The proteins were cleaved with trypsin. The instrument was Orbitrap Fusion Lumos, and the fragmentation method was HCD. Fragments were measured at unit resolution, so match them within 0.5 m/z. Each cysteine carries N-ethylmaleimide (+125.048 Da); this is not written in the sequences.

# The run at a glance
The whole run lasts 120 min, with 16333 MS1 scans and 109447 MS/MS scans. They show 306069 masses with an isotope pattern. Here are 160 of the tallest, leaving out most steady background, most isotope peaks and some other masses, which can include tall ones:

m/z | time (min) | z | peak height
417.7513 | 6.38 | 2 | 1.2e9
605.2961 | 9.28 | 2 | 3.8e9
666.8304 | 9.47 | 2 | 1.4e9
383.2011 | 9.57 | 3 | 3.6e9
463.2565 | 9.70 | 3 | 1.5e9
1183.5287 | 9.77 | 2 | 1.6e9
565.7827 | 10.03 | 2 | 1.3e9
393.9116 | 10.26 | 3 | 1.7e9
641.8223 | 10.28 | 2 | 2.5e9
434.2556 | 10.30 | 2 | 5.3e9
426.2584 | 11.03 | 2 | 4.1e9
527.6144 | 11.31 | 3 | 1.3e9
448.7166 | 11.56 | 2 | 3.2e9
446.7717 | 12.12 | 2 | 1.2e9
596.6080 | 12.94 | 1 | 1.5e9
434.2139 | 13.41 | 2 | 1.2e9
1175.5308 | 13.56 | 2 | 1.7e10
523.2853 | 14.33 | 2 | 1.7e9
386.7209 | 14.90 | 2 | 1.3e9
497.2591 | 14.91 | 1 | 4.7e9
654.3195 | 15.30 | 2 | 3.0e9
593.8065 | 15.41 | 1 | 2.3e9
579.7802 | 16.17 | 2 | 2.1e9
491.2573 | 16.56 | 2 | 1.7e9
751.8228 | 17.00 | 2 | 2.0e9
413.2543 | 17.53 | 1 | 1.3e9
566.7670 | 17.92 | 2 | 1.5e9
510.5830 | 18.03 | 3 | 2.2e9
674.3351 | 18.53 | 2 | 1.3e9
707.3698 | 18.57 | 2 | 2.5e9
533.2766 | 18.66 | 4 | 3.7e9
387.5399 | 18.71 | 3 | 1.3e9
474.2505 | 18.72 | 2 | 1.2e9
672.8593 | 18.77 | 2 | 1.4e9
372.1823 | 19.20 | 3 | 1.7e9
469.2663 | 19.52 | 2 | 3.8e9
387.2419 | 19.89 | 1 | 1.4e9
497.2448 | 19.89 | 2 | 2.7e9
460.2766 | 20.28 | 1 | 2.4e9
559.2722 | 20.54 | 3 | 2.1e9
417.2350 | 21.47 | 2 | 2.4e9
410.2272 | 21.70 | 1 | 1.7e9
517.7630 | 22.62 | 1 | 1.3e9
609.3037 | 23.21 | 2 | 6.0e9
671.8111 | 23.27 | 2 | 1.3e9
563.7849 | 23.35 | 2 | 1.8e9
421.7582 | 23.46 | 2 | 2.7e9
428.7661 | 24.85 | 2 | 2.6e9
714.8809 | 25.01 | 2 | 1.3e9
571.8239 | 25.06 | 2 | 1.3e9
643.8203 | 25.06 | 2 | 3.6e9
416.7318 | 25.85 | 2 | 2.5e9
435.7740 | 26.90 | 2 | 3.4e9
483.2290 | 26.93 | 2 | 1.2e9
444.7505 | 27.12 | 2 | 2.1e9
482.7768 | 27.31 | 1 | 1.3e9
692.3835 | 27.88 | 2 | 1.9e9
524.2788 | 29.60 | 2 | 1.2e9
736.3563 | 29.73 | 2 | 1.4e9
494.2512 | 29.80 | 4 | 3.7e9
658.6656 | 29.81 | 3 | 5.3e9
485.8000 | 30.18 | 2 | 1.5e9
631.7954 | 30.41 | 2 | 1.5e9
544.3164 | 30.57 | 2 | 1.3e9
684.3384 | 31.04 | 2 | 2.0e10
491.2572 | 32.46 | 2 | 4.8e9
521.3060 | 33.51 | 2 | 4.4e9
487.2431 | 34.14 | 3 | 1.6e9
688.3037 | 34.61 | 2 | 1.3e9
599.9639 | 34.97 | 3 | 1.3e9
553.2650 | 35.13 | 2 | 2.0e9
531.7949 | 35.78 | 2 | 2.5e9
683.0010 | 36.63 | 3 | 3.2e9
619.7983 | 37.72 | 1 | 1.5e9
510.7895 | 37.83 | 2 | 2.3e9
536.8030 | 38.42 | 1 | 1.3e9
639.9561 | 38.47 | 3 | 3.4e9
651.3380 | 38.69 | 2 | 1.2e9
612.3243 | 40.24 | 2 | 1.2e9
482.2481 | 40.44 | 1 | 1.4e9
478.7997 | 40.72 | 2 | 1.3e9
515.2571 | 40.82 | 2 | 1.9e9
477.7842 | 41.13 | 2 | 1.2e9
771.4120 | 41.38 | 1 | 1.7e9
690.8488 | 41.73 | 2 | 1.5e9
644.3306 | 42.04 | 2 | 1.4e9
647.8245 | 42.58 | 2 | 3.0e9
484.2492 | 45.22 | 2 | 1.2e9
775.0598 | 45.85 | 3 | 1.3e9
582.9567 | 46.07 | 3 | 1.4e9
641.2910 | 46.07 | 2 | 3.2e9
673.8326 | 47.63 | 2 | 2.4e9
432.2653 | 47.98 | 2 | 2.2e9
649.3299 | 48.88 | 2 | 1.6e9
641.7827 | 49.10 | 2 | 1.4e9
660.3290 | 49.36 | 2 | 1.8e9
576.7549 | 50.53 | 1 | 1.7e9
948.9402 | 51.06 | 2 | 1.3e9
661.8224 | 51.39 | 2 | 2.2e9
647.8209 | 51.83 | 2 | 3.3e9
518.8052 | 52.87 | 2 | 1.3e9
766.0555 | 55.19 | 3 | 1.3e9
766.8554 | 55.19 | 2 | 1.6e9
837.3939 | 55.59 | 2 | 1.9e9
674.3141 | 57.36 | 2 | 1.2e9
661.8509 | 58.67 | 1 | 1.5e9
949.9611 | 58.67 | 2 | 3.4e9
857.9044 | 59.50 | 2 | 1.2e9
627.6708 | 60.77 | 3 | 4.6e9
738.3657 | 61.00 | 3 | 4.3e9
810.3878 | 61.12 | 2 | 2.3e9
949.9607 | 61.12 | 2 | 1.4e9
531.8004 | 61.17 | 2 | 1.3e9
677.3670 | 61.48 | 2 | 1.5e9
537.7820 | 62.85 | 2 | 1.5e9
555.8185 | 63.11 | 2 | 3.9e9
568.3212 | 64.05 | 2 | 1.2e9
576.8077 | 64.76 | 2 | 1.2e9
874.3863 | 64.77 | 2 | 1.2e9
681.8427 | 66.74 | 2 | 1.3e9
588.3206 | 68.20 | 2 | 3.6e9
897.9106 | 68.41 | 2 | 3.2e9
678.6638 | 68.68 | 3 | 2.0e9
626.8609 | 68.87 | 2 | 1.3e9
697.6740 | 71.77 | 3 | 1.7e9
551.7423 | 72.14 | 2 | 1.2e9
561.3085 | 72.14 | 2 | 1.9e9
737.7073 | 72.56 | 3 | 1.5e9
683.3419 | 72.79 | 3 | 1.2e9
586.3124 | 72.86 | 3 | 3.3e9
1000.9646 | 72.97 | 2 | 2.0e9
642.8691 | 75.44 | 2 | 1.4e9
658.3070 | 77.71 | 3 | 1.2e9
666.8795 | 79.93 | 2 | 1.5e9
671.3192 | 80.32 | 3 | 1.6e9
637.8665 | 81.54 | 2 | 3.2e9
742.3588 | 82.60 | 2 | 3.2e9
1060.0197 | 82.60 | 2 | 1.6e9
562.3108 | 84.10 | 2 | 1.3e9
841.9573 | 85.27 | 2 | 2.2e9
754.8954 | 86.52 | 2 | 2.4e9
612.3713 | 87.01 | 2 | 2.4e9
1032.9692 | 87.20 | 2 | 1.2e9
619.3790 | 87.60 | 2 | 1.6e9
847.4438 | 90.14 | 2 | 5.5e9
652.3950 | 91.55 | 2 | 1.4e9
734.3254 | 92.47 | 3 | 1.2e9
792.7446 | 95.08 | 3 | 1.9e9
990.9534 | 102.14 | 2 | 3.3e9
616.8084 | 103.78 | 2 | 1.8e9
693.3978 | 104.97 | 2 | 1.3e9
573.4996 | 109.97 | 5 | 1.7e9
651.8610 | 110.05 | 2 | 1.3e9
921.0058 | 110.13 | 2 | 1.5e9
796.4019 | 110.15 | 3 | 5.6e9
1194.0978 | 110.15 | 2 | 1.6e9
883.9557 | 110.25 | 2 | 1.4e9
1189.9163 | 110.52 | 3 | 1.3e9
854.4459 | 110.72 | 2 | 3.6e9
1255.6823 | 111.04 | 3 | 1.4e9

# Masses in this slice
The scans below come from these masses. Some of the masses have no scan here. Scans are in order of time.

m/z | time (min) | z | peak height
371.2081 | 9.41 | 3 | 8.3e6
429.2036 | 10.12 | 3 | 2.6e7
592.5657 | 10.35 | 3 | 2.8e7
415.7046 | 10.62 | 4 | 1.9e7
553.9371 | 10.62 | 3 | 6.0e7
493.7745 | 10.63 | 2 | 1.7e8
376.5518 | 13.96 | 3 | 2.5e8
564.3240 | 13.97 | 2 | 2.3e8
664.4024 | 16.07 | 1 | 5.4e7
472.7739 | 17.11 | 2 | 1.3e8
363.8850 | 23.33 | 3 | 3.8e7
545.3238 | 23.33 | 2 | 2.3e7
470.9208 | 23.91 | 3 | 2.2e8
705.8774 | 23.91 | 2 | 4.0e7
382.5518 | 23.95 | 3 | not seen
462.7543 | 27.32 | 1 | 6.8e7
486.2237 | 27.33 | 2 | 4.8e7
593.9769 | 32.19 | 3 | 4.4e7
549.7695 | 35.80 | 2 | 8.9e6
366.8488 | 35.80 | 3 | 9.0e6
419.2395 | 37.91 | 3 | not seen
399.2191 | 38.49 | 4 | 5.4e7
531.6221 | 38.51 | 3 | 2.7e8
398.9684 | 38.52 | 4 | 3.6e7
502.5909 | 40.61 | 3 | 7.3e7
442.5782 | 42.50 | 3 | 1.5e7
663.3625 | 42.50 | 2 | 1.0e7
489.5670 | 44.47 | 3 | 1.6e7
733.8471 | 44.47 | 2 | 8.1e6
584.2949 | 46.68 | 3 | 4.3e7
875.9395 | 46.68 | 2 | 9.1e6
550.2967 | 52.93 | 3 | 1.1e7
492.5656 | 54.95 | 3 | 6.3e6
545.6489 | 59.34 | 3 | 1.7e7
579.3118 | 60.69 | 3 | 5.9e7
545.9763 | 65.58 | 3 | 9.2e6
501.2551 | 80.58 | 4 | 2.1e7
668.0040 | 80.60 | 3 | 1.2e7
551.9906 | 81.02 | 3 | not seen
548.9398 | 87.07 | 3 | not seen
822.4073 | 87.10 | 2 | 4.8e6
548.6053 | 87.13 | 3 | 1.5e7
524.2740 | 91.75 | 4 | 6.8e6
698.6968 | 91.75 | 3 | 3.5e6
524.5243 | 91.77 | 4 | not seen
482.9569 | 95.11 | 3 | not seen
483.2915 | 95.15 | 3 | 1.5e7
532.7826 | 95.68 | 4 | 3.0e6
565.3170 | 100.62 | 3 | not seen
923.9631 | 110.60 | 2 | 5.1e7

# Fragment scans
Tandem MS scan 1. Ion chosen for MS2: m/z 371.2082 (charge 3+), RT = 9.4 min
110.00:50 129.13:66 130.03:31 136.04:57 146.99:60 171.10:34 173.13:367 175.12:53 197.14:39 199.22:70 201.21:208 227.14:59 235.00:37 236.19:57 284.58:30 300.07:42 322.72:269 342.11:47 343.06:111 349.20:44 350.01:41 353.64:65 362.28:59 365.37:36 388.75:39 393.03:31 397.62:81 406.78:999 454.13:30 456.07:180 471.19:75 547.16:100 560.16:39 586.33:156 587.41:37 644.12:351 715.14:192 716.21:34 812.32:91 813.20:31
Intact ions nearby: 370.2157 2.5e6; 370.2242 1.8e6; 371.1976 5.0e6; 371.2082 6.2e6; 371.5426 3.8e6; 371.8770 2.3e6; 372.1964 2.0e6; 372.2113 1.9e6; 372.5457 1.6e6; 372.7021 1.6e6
Peptide call: TVVPEDARPK [almost certain]
Fragment annotation: 146.99 (y1 +K); 471.19 (y4 +ARP); 236.19 (y4^2); 586.33 (y5 +D); 715.14 (y6 +E); 812.32 (y7 +P); 406.78 (y7^2); 456.07 (y8^2 +V); 201.21 (b2 +TV); 300.07 (b3 +V); 397.62 (y7-H2O^2); 173.13 (a2); 587.41 (y5 M+1); 716.21 (y6 M+1); 813.20 (y7 M+1)

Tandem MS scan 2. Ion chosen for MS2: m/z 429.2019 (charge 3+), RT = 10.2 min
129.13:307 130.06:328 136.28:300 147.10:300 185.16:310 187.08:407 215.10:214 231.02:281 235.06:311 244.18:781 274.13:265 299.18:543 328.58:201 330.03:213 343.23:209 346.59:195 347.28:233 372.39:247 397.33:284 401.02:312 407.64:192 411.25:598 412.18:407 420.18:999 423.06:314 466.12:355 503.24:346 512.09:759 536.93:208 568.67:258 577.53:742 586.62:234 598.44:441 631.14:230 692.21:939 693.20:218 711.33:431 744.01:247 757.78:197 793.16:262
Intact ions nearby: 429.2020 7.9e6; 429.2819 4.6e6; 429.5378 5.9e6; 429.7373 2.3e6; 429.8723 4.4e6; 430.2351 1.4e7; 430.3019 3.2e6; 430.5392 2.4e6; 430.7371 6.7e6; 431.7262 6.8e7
Peptide call: MMTETPEYRK [almost certain]
Fragment annotation: 147.10 (y1 +K); 466.12 (y3 +YR); 692.21 (y5 +PE); 793.16 (y6 +T); 397.33 (y6^2); 512.09 (y8^2 +TE); 577.53 (y9^2 +M); 568.67 (y9-H2O^2); 235.06 (a2); 346.59 (y5^2 or b6^2); 423.06 (parent-H2O^3); 693.20 (y5 M+1)

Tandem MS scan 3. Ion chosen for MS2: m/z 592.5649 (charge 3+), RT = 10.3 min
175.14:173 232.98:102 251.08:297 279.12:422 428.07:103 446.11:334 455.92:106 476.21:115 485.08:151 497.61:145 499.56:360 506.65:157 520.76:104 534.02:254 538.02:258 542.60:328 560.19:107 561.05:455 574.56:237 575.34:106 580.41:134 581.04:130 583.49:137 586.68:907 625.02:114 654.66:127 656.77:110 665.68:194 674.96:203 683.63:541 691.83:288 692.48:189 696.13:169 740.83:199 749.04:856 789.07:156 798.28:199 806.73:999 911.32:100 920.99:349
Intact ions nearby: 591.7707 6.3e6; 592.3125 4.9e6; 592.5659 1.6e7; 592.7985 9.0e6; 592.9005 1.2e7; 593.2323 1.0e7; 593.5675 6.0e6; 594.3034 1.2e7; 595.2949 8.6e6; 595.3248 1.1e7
Peptide call: YDMGHNHNDMDGVDR [almost certain]
Fragment annotation: 175.14 (y1 +R); 446.11 (y4 +GVD); 561.05 (y5 +D); 920.99 (y8 +NDM); 683.63 (y12^2); 749.04 (y13^2 +M); 806.73 (y14^2 +D); 279.12 (b2 +YD); 485.08 (b8^2); 542.60 (b9^2 +D); 665.68 (b11^2 +MD); 520.76 (y9-H2O^2); 476.21 (b8-H2O^2); 656.77 (b11-H2O^2); 251.08 (a2); 428.07 (b7^2 or y4-H2O)

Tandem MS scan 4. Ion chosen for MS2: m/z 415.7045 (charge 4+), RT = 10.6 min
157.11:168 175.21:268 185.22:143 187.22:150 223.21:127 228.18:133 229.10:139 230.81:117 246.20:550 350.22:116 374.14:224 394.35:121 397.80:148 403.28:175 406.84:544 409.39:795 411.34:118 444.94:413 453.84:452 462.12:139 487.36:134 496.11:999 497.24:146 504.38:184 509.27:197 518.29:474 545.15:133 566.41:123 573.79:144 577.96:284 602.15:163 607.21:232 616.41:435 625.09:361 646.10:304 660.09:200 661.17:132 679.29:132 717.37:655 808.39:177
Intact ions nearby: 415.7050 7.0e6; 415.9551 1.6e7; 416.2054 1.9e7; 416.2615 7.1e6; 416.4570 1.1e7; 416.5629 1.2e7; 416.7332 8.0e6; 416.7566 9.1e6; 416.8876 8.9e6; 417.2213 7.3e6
Peptide call: VKPHDLDTEESYAR [almost certain]
Fragment annotation: 175.21 (y1 +R); 246.20 (y2 +A); 409.39 (y3 +Y); 625.09 (y5 +ES); 228.18 (b2 +VK); 462.12 (b4 +PH); 403.28 (b7^2 +DLD); 453.84 (b8^2 +T); 518.29 (b9^2 +E); 157.11 (y1-H2O); 229.10 (y2-NH3); 394.35 (b7-H2O^2); 444.94 (b8-H2O^2); 509.27 (b9-H2O^2); 573.79 (b10-H2O^2); 496.11 (y4 or b13^3); 411.34 (parent-H2O^4)

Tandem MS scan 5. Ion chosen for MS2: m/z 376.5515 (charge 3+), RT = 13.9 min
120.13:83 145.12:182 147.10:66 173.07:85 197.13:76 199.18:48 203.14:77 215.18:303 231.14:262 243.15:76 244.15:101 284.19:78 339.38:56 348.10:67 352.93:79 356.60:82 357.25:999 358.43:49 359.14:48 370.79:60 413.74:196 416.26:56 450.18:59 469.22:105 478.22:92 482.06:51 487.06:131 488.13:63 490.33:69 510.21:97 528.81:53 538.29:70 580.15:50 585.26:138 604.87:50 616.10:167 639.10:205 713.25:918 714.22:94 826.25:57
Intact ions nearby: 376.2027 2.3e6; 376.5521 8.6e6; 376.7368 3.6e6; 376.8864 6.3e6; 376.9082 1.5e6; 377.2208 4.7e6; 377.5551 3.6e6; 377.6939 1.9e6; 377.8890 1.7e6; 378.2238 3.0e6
Peptide call: ATEIPEAIRK [almost certain]
Fragment annotation: 147.10 (y1 +K); 416.26 (y3 +IR); 487.06 (y4 +A); 244.15 (y4^2); 616.10 (y5 +E); 713.25 (y6 +P); 357.25 (y6^2); 826.25 (y7 +I); 413.74 (y7^2); 478.22 (y8^2 +E); 528.81 (y9^2 +T); 173.07 (b2 +AT); 356.60 (b7^2); 482.06 (b9-H2O^2); 469.22 (y4-H2O or y8-H2O^2); 714.22 (y6 M+1)

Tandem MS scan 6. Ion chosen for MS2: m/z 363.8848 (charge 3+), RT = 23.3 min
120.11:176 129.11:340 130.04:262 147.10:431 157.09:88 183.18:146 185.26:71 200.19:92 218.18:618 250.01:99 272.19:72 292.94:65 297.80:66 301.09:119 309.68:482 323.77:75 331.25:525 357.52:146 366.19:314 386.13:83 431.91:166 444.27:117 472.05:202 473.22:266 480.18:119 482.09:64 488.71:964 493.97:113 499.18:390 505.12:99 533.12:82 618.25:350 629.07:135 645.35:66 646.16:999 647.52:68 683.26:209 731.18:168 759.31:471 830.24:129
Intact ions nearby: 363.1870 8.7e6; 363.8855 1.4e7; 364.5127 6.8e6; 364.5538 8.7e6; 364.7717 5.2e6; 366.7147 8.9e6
Peptide call: LNRDFIIAK [almost certain]
Fragment annotation: 147.10 (y1 +K); 218.18 (y2 +A); 331.25 (y3 +I); 444.27 (y4 +I); 431.91 (y7^2 +RDF); 488.71 (y8^2 +N); 499.18 (b4); 250.01 (b4^2); 646.16 (b5 +F); 323.77 (b5^2); 759.31 (b6 +I); 472.05 (b8^2 +IA); 129.11 (y1-H2O); 366.19 (b3-H2O); 482.09 (b4-NH3); 200.19 (a2 or y2-H2O); 120.11 (F immonium)

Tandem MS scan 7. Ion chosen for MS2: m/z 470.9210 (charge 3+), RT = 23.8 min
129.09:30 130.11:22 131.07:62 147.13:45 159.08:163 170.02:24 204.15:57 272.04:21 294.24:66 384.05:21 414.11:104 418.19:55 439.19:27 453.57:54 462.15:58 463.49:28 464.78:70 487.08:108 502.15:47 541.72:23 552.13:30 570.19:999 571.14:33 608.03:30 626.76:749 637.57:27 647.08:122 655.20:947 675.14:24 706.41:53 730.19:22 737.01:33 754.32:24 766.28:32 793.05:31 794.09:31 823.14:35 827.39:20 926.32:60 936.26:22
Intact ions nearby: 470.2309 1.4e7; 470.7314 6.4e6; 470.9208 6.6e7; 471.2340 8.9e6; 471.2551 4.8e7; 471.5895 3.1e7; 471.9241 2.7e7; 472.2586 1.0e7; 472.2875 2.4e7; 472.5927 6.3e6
Peptide call: TGIGRPGPSTPWGK [almost certain]
Fragment annotation: 147.13 (y1 +K); 204.15 (y2 +G); 487.08 (y4 +PW); 675.14 (y6 +ST); 926.32 (y9 +PGP); 541.72 (y10^2 +R); 570.19 (y11^2 +G); 626.76 (y12^2 +I); 655.20 (y13^2 +G); 272.04 (b3 +TGI); 129.09 (y1-H2O); 647.08 (y13-NH3^2); 131.07 (a2)

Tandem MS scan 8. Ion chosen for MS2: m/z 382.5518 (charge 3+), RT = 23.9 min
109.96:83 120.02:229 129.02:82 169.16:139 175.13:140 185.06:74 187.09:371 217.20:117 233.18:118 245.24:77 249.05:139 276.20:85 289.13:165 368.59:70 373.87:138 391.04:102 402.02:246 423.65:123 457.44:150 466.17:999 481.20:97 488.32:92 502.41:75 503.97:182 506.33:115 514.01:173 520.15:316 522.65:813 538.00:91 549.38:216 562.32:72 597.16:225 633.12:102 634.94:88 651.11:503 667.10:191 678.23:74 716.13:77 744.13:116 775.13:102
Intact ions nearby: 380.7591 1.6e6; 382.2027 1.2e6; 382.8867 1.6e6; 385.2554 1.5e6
Peptide call: TIRPEFLNR [almost certain]
Fragment annotation: 175.13 (y1 +R); 289.13 (y2 +N); 402.02 (y3 +L); 678.23 (y5 +EF); 775.13 (y6 +P); 466.17 (y7^2 +R); 522.65 (y8^2 +I); 597.16 (b5); 744.13 (b6 +F); 187.09 (a2); 120.02 (F immonium)

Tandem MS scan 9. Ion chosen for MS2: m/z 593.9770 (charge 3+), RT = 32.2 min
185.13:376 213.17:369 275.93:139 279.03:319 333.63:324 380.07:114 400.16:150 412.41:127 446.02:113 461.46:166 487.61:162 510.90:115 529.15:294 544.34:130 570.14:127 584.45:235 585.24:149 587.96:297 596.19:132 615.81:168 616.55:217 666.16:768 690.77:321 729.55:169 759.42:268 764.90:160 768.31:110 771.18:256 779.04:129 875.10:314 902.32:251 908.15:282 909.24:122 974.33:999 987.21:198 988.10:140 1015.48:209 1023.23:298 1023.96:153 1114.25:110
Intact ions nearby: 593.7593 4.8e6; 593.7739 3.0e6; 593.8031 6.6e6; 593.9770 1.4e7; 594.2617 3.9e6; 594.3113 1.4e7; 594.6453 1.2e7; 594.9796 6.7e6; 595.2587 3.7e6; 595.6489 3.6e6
Peptide call: RSAVVEEMLVHEGPAR [almost certain]
Fragment annotation: 400.16 (y4); 529.15 (y5 +E); 666.16 (y6 +H); 333.63 (y6^2); 570.14 (y10^2); 771.18 (b7); 902.32 (b8 +M); 1015.48 (b9 +L); 690.77 (b12^2 +VHE); 587.96 (parent-H2O^3)

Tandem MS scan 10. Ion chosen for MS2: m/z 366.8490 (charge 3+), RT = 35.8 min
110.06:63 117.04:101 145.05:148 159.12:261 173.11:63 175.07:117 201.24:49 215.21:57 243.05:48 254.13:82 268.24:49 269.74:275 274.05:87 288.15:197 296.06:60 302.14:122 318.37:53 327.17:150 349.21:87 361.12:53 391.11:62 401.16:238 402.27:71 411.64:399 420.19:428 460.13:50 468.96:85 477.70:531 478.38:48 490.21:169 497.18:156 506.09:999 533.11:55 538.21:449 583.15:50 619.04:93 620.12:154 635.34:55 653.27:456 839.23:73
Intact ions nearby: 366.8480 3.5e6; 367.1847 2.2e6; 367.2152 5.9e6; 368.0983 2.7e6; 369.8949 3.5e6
Peptide call: SGDWDHLLR [almost certain]
Fragment annotation: 175.07 (y1 +R); 288.15 (y2 +L); 401.16 (y3 +L); 201.24 (y3^2); 538.21 (y4 +H); 269.74 (y4^2); 653.27 (y5 +D); 327.17 (y5^2); 839.23 (y6 +W); 420.19 (y6^2); 477.70 (y7^2 +D); 506.09 (y8^2 +G); 145.05 (b2 +SG); 635.34 (y5-H2O); 497.18 (y8-H2O^2); 117.04 (a2); 411.64 (y6-H2O^2 or y6-NH3^2); 110.06 (H immonium); 159.12 (W immonium); 402.27 (y3 M+1)

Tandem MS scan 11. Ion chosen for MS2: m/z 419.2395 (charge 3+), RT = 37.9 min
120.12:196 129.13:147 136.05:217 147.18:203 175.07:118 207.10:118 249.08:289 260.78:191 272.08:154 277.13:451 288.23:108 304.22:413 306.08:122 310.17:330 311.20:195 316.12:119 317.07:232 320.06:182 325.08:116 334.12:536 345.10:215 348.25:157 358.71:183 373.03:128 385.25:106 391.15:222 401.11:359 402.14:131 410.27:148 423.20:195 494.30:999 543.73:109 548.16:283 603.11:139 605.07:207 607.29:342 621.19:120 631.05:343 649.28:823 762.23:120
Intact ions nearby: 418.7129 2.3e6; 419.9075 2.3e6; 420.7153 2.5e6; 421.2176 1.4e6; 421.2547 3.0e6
Peptide call: LRDYTIALYK [almost certain]
Fragment annotation: 147.18 (y1 +K); 310.17 (y2 +Y); 423.20 (y3 +L); 494.30 (y4 +A); 607.29 (y5 +I); 304.22 (y5^2); 385.25 (b3 +LRD); 548.16 (b4 +Y); 649.28 (b5 +T); 325.08 (b5^2); 762.23 (b6 +I); 316.12 (b5-H2O^2); 136.05 (Y immonium)

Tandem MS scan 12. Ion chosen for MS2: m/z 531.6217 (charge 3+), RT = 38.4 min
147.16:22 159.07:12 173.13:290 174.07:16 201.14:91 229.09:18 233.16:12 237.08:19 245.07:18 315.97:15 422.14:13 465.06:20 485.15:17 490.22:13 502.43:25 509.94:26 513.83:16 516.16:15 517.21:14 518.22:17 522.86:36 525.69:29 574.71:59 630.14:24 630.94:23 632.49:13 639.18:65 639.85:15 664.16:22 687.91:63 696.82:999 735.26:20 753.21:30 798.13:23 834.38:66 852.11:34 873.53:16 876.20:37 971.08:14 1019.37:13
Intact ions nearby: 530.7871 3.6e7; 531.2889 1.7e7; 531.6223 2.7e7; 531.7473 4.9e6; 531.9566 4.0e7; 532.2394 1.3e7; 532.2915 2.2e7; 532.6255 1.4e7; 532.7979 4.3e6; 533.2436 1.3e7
Peptide call: SIDEEGKVAEIFKK [almost certain]
Fragment annotation: 147.16 (y1 +K); 664.16 (y5); 735.26 (y6 +A); 834.38 (y7 +V); 574.71 (y10^2 +EGK); 639.18 (y11^2 +E); 696.82 (y12^2 +D); 753.21 (y13^2 +I); 201.14 (b2 +SI); 630.14 (y11-H2O^2); 687.91 (y12-H2O^2); 173.13 (a2); 525.69 (parent-H2O^3)

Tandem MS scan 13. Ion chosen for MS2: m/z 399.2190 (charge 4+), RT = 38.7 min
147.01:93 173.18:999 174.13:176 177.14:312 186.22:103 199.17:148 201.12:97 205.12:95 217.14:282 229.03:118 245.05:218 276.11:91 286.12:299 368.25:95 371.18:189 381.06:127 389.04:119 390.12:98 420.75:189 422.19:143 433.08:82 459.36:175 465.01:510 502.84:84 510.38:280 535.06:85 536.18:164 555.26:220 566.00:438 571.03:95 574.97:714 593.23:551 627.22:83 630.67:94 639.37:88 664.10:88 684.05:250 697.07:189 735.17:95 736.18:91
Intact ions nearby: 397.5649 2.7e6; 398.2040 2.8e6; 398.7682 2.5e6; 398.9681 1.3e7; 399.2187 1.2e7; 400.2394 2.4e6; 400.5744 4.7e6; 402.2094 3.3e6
Peptide call: SIDEEGKVAEIFKK via the M+1 peak [almost certain]
Fragment annotation: 147.01 (y1 +K); 422.19 (y3 +FK); 368.25 (y6^2 +AEI); 510.38 (y9^2 +GKV); 574.97 (y10^2 +E); 639.37 (y11^2 +E); 697.07 (y12^2 +D); 502.84 (y13^3 +I); 201.12 (b2 +SI); 566.00 (y10-H2O^2); 173.18 (a2); 465.01 (y12^3 or b9^2)

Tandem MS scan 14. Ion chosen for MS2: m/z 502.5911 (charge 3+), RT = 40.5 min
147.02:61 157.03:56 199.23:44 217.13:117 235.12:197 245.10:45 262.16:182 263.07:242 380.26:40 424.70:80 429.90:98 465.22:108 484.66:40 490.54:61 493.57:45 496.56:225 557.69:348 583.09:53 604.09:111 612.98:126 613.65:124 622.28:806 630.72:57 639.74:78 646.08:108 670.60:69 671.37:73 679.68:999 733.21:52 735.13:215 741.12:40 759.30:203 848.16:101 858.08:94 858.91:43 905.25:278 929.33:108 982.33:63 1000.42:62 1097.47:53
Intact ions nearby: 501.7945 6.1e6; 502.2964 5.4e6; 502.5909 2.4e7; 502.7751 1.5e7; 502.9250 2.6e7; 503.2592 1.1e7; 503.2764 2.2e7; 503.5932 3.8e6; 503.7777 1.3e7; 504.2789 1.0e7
Peptide call: FDENAAVLIRDDK [almost certain]
Fragment annotation: 147.02 (y1 +K); 262.16 (y2 +D); 646.08 (y5 +IRD); 759.30 (y6 +L); 380.26 (y6^2); 429.90 (y7^2 +V); 929.33 (y8 +A); 465.22 (y8^2); 1000.42 (y9 +A); 557.69 (y10^2 +N); 622.28 (y11^2 +E); 679.68 (y12^2 +D); 263.07 (b2 +FD); 982.33 (y9-H2O); 1097.47 (y10-NH3); 235.12 (a2); 496.56 (parent-H2O^3)

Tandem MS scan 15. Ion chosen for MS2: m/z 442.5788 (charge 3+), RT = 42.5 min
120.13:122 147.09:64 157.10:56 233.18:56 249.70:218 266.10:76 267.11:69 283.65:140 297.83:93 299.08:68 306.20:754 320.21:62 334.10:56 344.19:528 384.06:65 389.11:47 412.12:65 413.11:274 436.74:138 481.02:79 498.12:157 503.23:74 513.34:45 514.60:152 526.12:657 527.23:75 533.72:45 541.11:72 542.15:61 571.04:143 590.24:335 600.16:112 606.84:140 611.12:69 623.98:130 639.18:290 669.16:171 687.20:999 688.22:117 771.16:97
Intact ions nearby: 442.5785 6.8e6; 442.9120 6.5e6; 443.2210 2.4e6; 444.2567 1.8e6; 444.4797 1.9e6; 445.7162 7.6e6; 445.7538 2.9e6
Peptide call: GAHFILPSNIEK [almost certain]
Fragment annotation: 147.09 (y1 +K); 389.11 (y3 +IE); 503.23 (y4 +N); 590.24 (y5 +S); 687.20 (y6 +P); 344.19 (y6^2); 266.10 (b3 +GAH); 413.11 (b4 +F); 639.18 (b6 +IL); 320.21 (b6^2); 412.12 (b8^2 +PS); 526.12 (b5 or b10^2); 436.74 (parent-H2O^3); 120.13 (F immonium); 688.22 (y6 M+1)

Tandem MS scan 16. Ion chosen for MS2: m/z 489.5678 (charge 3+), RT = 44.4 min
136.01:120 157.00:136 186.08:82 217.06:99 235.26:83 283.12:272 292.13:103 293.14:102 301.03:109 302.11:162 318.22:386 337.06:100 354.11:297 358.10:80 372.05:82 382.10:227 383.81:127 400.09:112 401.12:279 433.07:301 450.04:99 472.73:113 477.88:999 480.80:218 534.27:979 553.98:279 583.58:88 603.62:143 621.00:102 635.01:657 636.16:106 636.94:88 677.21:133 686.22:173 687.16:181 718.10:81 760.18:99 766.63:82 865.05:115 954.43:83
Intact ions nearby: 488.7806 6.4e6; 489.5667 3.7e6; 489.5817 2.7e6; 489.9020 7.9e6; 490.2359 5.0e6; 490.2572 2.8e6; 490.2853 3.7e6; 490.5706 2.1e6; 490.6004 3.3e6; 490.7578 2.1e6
Peptide call: EGNVLGMMPHPER [almost certain]
Fragment annotation: 401.12 (y3 +PER); 635.01 (y5 +PH); 318.22 (y5^2); 383.81 (y6^2 +M); 954.43 (y8 +GM); 477.88 (y8^2); 534.27 (y9^2 +L); 583.58 (y10^2 +V); 301.03 (b3 +EGN); 400.09 (b4 +V); 157.00 (y1-H2O); 283.12 (b3-H2O); 382.10 (b4-H2O); 636.16 (y5 M+1)

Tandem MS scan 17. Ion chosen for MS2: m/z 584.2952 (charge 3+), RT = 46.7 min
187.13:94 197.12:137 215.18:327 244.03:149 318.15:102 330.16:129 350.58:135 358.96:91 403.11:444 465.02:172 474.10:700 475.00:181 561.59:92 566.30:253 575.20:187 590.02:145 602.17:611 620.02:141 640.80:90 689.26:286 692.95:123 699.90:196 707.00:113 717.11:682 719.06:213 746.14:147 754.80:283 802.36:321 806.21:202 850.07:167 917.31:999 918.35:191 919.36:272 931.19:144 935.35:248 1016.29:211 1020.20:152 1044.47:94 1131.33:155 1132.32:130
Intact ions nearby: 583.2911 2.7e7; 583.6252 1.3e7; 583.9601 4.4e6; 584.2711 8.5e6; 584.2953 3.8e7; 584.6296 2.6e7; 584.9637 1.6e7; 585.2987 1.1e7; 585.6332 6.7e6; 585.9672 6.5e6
Peptide call: EIEVHVIDVDQANNR [almost certain]
Fragment annotation: 403.11 (y3 +NNR); 474.10 (y4 +A); 602.17 (y5 +Q); 717.11 (y6 +D); 358.96 (y6^2); 931.19 (y8 +DV); 1044.47 (y9 +I); 640.80 (y11^2 +HV); 754.80 (y13^2 +EV); 935.35 (b8); 575.20 (b10^2 +VD); 689.26 (b6-H2O); 566.30 (b10-H2O^2); 215.18 (a2); 802.36 (b7-H2O or y14-H2O^2); 475.00 (y4 M+1)

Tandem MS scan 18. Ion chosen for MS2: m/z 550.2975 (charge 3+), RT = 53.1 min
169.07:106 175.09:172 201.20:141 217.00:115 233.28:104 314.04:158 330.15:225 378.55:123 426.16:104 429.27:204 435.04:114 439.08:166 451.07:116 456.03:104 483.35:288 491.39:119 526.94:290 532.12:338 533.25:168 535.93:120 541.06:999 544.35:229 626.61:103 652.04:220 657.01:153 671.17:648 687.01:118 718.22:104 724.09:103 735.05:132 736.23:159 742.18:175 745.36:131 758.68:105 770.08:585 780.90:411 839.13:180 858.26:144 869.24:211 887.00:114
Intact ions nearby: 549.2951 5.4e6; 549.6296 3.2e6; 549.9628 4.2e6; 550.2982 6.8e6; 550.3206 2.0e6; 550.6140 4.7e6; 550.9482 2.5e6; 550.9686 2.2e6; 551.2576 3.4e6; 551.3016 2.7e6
Peptide call: no peptide assigned

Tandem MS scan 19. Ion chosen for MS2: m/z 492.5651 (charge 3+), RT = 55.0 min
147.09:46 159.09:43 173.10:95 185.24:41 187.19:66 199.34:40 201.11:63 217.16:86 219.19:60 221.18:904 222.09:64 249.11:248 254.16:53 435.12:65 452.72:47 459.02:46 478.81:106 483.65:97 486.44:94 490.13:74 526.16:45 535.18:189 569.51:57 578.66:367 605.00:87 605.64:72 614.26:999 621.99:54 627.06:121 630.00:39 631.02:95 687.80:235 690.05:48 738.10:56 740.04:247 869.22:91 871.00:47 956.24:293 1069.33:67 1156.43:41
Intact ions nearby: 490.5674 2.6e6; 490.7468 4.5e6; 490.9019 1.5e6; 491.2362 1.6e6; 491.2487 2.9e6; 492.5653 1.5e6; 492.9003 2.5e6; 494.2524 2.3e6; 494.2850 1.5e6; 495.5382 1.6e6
Peptide call: TFASLSELHCDK [almost certain]
Fragment annotation: 147.09 (y1 +K); 490.13 (y3 +CD); 627.06 (y4 +H); 740.04 (y5 +L); 869.22 (y6 +E); 435.12 (y6^2); 956.24 (y7 +S); 478.81 (y7^2); 1069.33 (y8 +L); 535.18 (y8^2); 1156.43 (y9 +S); 578.66 (y9^2); 614.26 (y10^2 +A); 687.80 (y11^2 +F); 249.11 (b2 +TF); 526.16 (y8-H2O^2); 486.44 (parent-H2O^3)

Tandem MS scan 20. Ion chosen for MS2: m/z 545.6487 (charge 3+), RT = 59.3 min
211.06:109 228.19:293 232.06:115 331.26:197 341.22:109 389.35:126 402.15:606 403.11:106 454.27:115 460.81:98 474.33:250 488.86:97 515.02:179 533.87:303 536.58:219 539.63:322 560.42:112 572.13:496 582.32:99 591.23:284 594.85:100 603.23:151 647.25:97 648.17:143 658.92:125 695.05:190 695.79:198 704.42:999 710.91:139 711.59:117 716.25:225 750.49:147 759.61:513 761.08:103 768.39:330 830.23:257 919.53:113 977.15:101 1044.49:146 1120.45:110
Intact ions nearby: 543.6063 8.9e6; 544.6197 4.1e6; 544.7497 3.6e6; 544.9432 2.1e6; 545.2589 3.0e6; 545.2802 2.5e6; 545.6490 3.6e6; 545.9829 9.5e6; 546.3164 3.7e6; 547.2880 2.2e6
Peptide call: VQLLHTLNGSGLAVGR [almost certain]
Fragment annotation: 232.06 (y2 +GR); 331.26 (y3 +V); 402.15 (y4 +A); 515.02 (y5 +L); 572.13 (y6 +G); 716.25 (y8 +GS); 830.23 (y9 +N); 1044.49 (y11 +TL); 648.17 (y13^2 +LH); 704.42 (y14^2 +L); 768.39 (y15^2 +Q); 228.19 (b2 +VQ); 341.22 (b3 +L); 454.27 (b4 +L); 919.53 (b8); 488.86 (b9^2 +G); 1120.45 (b11 +SG); 582.32 (y12-H2O^2); 211.06 (b2-NH3); 591.23 (b5 or y12^2); 539.63 (parent-H2O^3); 403.11 (y4 M+1)

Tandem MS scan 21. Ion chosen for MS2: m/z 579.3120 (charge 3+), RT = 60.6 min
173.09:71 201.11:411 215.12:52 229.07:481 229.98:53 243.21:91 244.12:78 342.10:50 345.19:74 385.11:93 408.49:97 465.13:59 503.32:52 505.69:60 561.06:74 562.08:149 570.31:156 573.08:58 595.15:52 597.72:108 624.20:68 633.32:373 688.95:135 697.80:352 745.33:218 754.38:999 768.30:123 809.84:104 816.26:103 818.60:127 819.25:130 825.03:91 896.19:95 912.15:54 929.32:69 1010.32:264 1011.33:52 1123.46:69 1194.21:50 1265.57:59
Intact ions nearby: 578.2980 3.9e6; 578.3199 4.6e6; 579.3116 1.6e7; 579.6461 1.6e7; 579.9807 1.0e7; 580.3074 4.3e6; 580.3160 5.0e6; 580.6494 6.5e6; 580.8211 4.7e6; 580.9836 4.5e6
Peptide call: VELEAAINATEIHTPK [almost certain]
Fragment annotation: 345.19 (y3 +TPK); 173.09 (y3^2); 896.19 (y8); 1010.32 (y9 +N); 505.69 (y9^2); 597.72 (y11^2 +AI); 1265.57 (y12 +A); 633.32 (y12^2); 697.80 (y13^2 +E); 754.38 (y14^2 +L); 503.32 (y14^3); 819.25 (y15^2 +E); 229.07 (b2 +VE); 342.10 (b3 +L); 465.13 (y4-NH3); 624.20 (y12-H2O^2); 688.95 (y13-H2O^2); 745.33 (y14-H2O^2); 809.84 (y15-H2O^2); 201.11 (a2); 562.08 (y10^2 or b11-H2O^2); 1011.33 (y9 M+1)

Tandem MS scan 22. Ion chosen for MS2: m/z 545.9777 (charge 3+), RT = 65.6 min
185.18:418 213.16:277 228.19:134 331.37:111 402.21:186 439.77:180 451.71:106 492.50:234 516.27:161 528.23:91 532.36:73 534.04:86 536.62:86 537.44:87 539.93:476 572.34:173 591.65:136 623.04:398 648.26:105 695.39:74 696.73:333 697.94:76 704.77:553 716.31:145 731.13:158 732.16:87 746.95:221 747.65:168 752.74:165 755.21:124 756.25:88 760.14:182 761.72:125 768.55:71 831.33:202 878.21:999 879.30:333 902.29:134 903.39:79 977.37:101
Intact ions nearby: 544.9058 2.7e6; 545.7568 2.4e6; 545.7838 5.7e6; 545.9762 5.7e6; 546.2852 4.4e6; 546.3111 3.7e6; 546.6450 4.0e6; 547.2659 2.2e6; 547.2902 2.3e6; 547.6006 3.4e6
Compared with scan 20, this peptide measures about 0.99 Da heavier. The peaks in common include that scan's b2, y3, y4, y6, y8, y13^2 and y14^2.
Peptide call: VQLLHTLN(+0.98)GSGLAVGR [almost certain]
Fragment annotation: 331.37 (y3 +VGR); 402.21 (y4 +A); 572.34 (y6 +GL); 716.31 (y8 +GS); 831.33 (y9 +N(+0.98)); 591.65 (y12^2 +HTL); 648.26 (y13^2 +L); 704.77 (y14^2 +L); 228.19 (b2 +VQ); 977.37 (b9); 760.14 (y15-H2O^2); 451.71 (b8-H2O^2); 539.93 (parent-H2O^3)

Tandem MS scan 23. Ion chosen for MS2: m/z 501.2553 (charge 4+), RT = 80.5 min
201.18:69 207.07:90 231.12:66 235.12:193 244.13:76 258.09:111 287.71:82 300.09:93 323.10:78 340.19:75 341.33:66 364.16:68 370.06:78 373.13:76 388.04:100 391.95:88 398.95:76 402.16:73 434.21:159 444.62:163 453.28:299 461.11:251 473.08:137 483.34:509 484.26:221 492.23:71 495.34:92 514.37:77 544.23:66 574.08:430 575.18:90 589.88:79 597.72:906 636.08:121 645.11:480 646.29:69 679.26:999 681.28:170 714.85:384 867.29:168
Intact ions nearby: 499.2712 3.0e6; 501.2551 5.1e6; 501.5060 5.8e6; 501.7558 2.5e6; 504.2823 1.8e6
Peptide call: PHPELAYCVWHIQVGK [almost certain]
Fragment annotation: 544.23 (y5); 681.28 (y6 +H); 867.29 (y7 +W); 434.21 (y7^2); 483.34 (y8^2 +V); 597.72 (y9^2 +C); 398.95 (y9^3); 679.26 (y10^2 +Y); 453.28 (y10^3); 714.85 (y11^2 +A); 235.12 (b2 +PH); 461.11 (b4 +PE); 231.12 (b4^2); 574.08 (b5 +L); 287.71 (b5^2); 645.11 (b6 +A); 207.07 (a2); 575.18 (b5 M+1); 646.29 (b6 M+1)

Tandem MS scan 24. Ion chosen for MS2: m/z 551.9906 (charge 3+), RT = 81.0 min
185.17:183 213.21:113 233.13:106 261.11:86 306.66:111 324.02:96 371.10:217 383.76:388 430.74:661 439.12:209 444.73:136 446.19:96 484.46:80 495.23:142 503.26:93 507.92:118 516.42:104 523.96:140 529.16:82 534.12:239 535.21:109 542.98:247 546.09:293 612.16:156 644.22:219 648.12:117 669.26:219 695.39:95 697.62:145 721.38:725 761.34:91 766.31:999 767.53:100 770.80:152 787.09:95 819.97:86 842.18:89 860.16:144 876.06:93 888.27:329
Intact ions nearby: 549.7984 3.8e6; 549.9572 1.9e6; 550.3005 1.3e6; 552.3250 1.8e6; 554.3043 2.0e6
Peptide call: LVFRQPFPGPGLGIR [almost certain]
Fragment annotation: 612.16 (y6); 306.66 (y6^2); 669.26 (y7 +G); 766.31 (y8 +P); 383.76 (y8^2); 648.12 (y12^2); 721.38 (y13^2 +F); 770.80 (y14^2 +V); 213.21 (b2 +LV); 644.22 (b5 +FRQ); 371.10 (b6^2 +P); 888.27 (b7 +F); 444.73 (b7^2); 185.17 (a2); 546.09 (parent-H2O^3)

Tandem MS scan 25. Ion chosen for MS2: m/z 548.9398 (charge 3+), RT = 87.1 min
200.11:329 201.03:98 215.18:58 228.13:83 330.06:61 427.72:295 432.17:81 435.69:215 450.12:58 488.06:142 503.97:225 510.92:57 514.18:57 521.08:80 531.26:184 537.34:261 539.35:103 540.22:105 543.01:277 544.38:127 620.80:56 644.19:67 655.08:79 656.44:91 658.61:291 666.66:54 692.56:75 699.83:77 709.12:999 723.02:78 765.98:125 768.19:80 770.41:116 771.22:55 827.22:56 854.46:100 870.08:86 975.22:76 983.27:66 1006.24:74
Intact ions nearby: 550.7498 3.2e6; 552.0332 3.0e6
Peptide call: NLTCIFVDHGMLR via the M+1 peak [more likely than not]
Fragment annotation: 488.06 (y8^2); 544.38 (y9^2 +I); 658.61 (y10^2 +C); 709.12 (y11^2 +T); 510.92 (y12^3 +L); 228.13 (b2 +NL); 699.83 (y11-H2O^2); 539.35 (b4-H2O); 540.22 (b4-NH3); 200.11 (a2); 543.01 (parent-H2O^3)

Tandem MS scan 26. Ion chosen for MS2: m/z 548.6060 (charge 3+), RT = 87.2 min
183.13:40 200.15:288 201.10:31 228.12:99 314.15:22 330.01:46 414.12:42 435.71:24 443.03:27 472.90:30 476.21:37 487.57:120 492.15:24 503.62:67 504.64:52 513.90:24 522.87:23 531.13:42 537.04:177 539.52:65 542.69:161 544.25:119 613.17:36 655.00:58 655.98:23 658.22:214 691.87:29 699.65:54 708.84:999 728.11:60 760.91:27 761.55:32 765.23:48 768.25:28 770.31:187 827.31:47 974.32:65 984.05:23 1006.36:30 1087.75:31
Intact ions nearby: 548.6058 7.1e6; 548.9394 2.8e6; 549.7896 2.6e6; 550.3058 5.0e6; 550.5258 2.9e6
Peptide call: NLTCIFVDHGMLR [almost certain]
Fragment annotation: 476.21 (y4); 728.11 (y6 +DH); 827.31 (y7 +V); 414.12 (y7^2); 974.32 (y8 +F); 487.57 (y8^2); 544.25 (y9^2 +I); 658.22 (y10^2 +C); 708.84 (y11^2 +T); 765.23 (y12^2 +L); 228.12 (b2 +NL); 200.15 (a2); 542.69 (parent-H2O^3)

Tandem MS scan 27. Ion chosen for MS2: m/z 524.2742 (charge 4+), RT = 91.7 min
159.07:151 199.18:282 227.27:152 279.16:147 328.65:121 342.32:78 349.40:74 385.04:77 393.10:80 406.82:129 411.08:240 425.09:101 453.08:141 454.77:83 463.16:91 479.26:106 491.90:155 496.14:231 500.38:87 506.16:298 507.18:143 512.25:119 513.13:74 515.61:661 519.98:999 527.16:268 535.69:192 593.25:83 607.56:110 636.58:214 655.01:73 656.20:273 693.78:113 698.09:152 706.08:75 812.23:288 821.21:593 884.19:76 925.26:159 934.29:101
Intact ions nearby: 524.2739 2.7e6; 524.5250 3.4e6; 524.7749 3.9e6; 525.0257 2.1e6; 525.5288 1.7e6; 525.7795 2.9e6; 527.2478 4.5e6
Peptide call: WSIAHLYQAVLNGEEHVK [almost certain]
Fragment annotation: 512.25 (y4); 698.09 (y6 +GE); 349.40 (y6^2); 812.23 (y7 +N); 406.82 (y7^2); 925.26 (y8 +L); 342.32 (y9^3 +V); 693.78 (y12^2 +YQA); 636.58 (y17^3); 500.38 (b8^2); 535.69 (b9^2 +A); 463.16 (y8^2 or y12^3); 519.98 (parent-H2O^4); 159.07 (W immonium)

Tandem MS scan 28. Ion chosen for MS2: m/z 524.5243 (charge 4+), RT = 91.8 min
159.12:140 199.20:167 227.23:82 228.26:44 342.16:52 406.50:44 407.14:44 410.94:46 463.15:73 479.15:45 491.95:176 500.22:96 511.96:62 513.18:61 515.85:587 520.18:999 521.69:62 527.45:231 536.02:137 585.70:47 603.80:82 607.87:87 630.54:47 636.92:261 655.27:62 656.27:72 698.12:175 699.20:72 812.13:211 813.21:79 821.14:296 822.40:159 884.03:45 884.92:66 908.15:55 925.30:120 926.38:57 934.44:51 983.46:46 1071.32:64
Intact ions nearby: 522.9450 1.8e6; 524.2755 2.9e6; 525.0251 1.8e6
Peptide call: WSIAHLYQAVLNGEEHVK via the M+1 peak [more likely than not]
Fragment annotation: 511.96 (y4); 698.12 (y6 +GE); 812.13 (y7 +N); 406.50 (y7^2); 925.30 (y8 +L); 342.16 (y9^3 +V); 607.87 (y16^3); 636.92 (y17^3 +S); 500.22 (b8^2); 536.02 (b9^2 +A); 603.80 (y11-NH3^2 or y11-H2O^2); 159.12 (W immonium); 699.20 (y6 M+1); 813.21 (y7 M+1); 926.38 (y8 M+1)

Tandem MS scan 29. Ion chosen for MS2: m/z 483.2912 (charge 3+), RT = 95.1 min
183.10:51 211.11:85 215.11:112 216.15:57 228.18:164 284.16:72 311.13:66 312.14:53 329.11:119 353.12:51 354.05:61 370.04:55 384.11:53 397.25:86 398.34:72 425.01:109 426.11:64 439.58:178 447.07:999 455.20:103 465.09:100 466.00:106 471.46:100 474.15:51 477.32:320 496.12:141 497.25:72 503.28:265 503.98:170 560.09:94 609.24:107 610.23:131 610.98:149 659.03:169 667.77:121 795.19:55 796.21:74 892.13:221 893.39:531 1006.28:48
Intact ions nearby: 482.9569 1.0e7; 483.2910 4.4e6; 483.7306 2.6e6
Peptide call: LNTLLPWIAHIR via the M+1 peak [almost certain]
Fragment annotation: 496.12 (y4); 609.24 (y5 +I); 795.19 (y6 +W); 447.07 (y7^2 +P); 503.28 (y8^2 +L); 560.09 (y9^2 +L); 610.23 (y10^2 +T); 667.77 (y11^2 +N); 228.18 (b2 +LN); 329.11 (b3 +T); 211.11 (b2-NH3); 311.13 (b3-H2O); 425.01 (y3 or b4-NH3)

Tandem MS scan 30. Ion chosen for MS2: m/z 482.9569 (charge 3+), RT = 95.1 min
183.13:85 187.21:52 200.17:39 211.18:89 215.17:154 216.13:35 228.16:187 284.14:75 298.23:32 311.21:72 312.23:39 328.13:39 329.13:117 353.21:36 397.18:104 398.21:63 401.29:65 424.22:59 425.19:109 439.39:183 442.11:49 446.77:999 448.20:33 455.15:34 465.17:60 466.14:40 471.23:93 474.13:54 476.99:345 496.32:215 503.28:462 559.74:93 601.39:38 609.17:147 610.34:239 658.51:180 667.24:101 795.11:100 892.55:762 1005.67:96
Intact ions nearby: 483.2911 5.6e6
Peptide call: LNTLLPWIAHIR [almost certain]
Fragment annotation: 425.19 (y3 +HIR); 496.32 (y4 +A); 609.17 (y5 +I); 892.55 (y7 +PW); 446.77 (y7^2); 298.23 (y7^3); 1005.67 (y8 +L); 503.28 (y8^2); 559.74 (y9^2 +L); 610.34 (y10^2 +T); 667.24 (y11^2 +N); 228.16 (b2 +LN); 329.13 (b3 +T); 442.11 (b4 +L); 601.39 (y10-H2O^2); 658.51 (y11-H2O^2); 211.18 (b2-NH3); 311.21 (b3-H2O); 424.22 (b4-H2O); 200.17 (a2)

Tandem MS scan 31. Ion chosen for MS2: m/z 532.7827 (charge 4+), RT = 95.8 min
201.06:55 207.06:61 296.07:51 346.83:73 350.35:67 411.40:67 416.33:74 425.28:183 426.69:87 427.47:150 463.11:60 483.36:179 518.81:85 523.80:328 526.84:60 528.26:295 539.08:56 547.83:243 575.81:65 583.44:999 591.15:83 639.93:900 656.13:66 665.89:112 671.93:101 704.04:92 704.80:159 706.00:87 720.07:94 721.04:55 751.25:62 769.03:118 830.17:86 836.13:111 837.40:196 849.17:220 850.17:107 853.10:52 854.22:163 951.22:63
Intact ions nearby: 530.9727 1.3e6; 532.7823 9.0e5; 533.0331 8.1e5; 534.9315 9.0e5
Peptide call: LVHLQEELAELREEFSGK via the M+1 peak [almost certain]
Fragment annotation: 483.36 (y8^2); 547.83 (y9^2 +E); 583.44 (y10^2 +A); 639.93 (y11^2 +L); 704.80 (y12^2 +E); 769.03 (y13^2 +E); 671.93 (y17^3); 463.11 (b4); 591.15 (b5 +Q); 296.07 (b5^2); 720.07 (b6 +E); 849.17 (b7 +E); 425.28 (b7^2); 836.13 (b14-H2O^2); 426.69 (y7^2 or y11^3); 721.04 (b6 M+1); 850.17 (b7 M+1)

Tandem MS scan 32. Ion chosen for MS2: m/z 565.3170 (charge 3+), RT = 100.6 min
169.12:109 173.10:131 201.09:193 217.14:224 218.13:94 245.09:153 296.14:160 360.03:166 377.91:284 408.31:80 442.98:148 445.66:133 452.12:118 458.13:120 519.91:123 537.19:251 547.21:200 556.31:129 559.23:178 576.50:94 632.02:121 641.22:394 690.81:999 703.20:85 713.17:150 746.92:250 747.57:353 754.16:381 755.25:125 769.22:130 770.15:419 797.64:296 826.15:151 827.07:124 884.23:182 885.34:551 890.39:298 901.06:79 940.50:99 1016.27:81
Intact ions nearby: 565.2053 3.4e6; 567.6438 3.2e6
Peptide call: VTIVEMMPHVVPTLK [almost certain]
Fragment annotation: 458.13 (y4); 890.39 (y8); 445.66 (y8^2); 641.22 (y11^2 +EMM); 690.81 (y12^2 +V); 747.57 (y13^2 +I); 201.09 (b2 +VT); 519.91 (b9^2); 296.14 (b3-H2O); 173.10 (a2)

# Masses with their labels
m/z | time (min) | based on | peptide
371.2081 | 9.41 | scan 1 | TVVPEDARPK
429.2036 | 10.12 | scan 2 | MMTETPEYRK
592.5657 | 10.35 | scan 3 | YDMGHNHNDMDGVDR
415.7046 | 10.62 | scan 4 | VKPHDLDTEESYAR
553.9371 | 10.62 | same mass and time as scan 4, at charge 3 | VKPHDLDTEESYAR
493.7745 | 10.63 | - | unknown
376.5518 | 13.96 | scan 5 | ATEIPEAIRK
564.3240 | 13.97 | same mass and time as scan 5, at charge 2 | ATEIPEAIRK
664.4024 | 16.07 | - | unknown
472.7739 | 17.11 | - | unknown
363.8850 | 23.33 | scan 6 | LNRDFIIAK
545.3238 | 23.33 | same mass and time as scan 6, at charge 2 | LNRDFIIAK
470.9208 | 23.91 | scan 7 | TGIGRPGPSTPWGK
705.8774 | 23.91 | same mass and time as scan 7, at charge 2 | TGIGRPGPSTPWGK
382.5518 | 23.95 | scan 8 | TIRPEFLNR
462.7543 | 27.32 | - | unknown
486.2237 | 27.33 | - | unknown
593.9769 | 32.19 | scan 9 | RSAVVEEMLVHEGPAR
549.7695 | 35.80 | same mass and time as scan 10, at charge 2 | SGDWDHLLR
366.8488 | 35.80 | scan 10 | SGDWDHLLR
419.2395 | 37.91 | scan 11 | LRDYTIALYK
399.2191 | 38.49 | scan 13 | SIDEEGKVAEIFKK via the M+1 peak
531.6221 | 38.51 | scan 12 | SIDEEGKVAEIFKK
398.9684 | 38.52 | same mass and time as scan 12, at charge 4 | SIDEEGKVAEIFKK
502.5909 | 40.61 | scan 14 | FDENAAVLIRDDK
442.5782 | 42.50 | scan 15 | GAHFILPSNIEK
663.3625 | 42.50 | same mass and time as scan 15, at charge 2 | GAHFILPSNIEK
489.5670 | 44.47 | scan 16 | EGNVLGMMPHPER
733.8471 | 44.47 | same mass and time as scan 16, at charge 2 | EGNVLGMMPHPER
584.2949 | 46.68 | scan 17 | EIEVHVIDVDQANNR
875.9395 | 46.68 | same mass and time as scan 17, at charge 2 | EIEVHVIDVDQANNR
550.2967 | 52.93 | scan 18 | unknown
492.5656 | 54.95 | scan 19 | TFASLSELHCDK
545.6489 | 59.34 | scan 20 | VQLLHTLNGSGLAVGR
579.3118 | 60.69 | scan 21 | VELEAAINATEIHTPK
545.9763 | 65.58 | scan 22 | VQLLHTLN(+0.98)GSGLAVGR
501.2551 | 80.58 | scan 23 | PHPELAYCVWHIQVGK
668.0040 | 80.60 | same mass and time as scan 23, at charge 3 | PHPELAYCVWHIQVGK
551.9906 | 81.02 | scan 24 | LVFRQPFPGPGLGIR
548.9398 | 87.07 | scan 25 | NLTCIFVDHGMLR via the M+1 peak (uncertain)
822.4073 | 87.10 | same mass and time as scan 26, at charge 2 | NLTCIFVDHGMLR
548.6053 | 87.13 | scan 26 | NLTCIFVDHGMLR
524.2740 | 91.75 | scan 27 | WSIAHLYQAVLNGEEHVK
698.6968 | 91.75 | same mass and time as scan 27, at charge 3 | WSIAHLYQAVLNGEEHVK
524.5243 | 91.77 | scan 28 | WSIAHLYQAVLNGEEHVK via the M+1 peak (uncertain)
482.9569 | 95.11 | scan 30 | LNTLLPWIAHIR
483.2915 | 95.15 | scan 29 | LNTLLPWIAHIR via the M+1 peak
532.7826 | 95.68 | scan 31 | LVHLQEELAELREEFSGK via the M+1 peak
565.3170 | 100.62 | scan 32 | VTIVEMMPHVVPTLK
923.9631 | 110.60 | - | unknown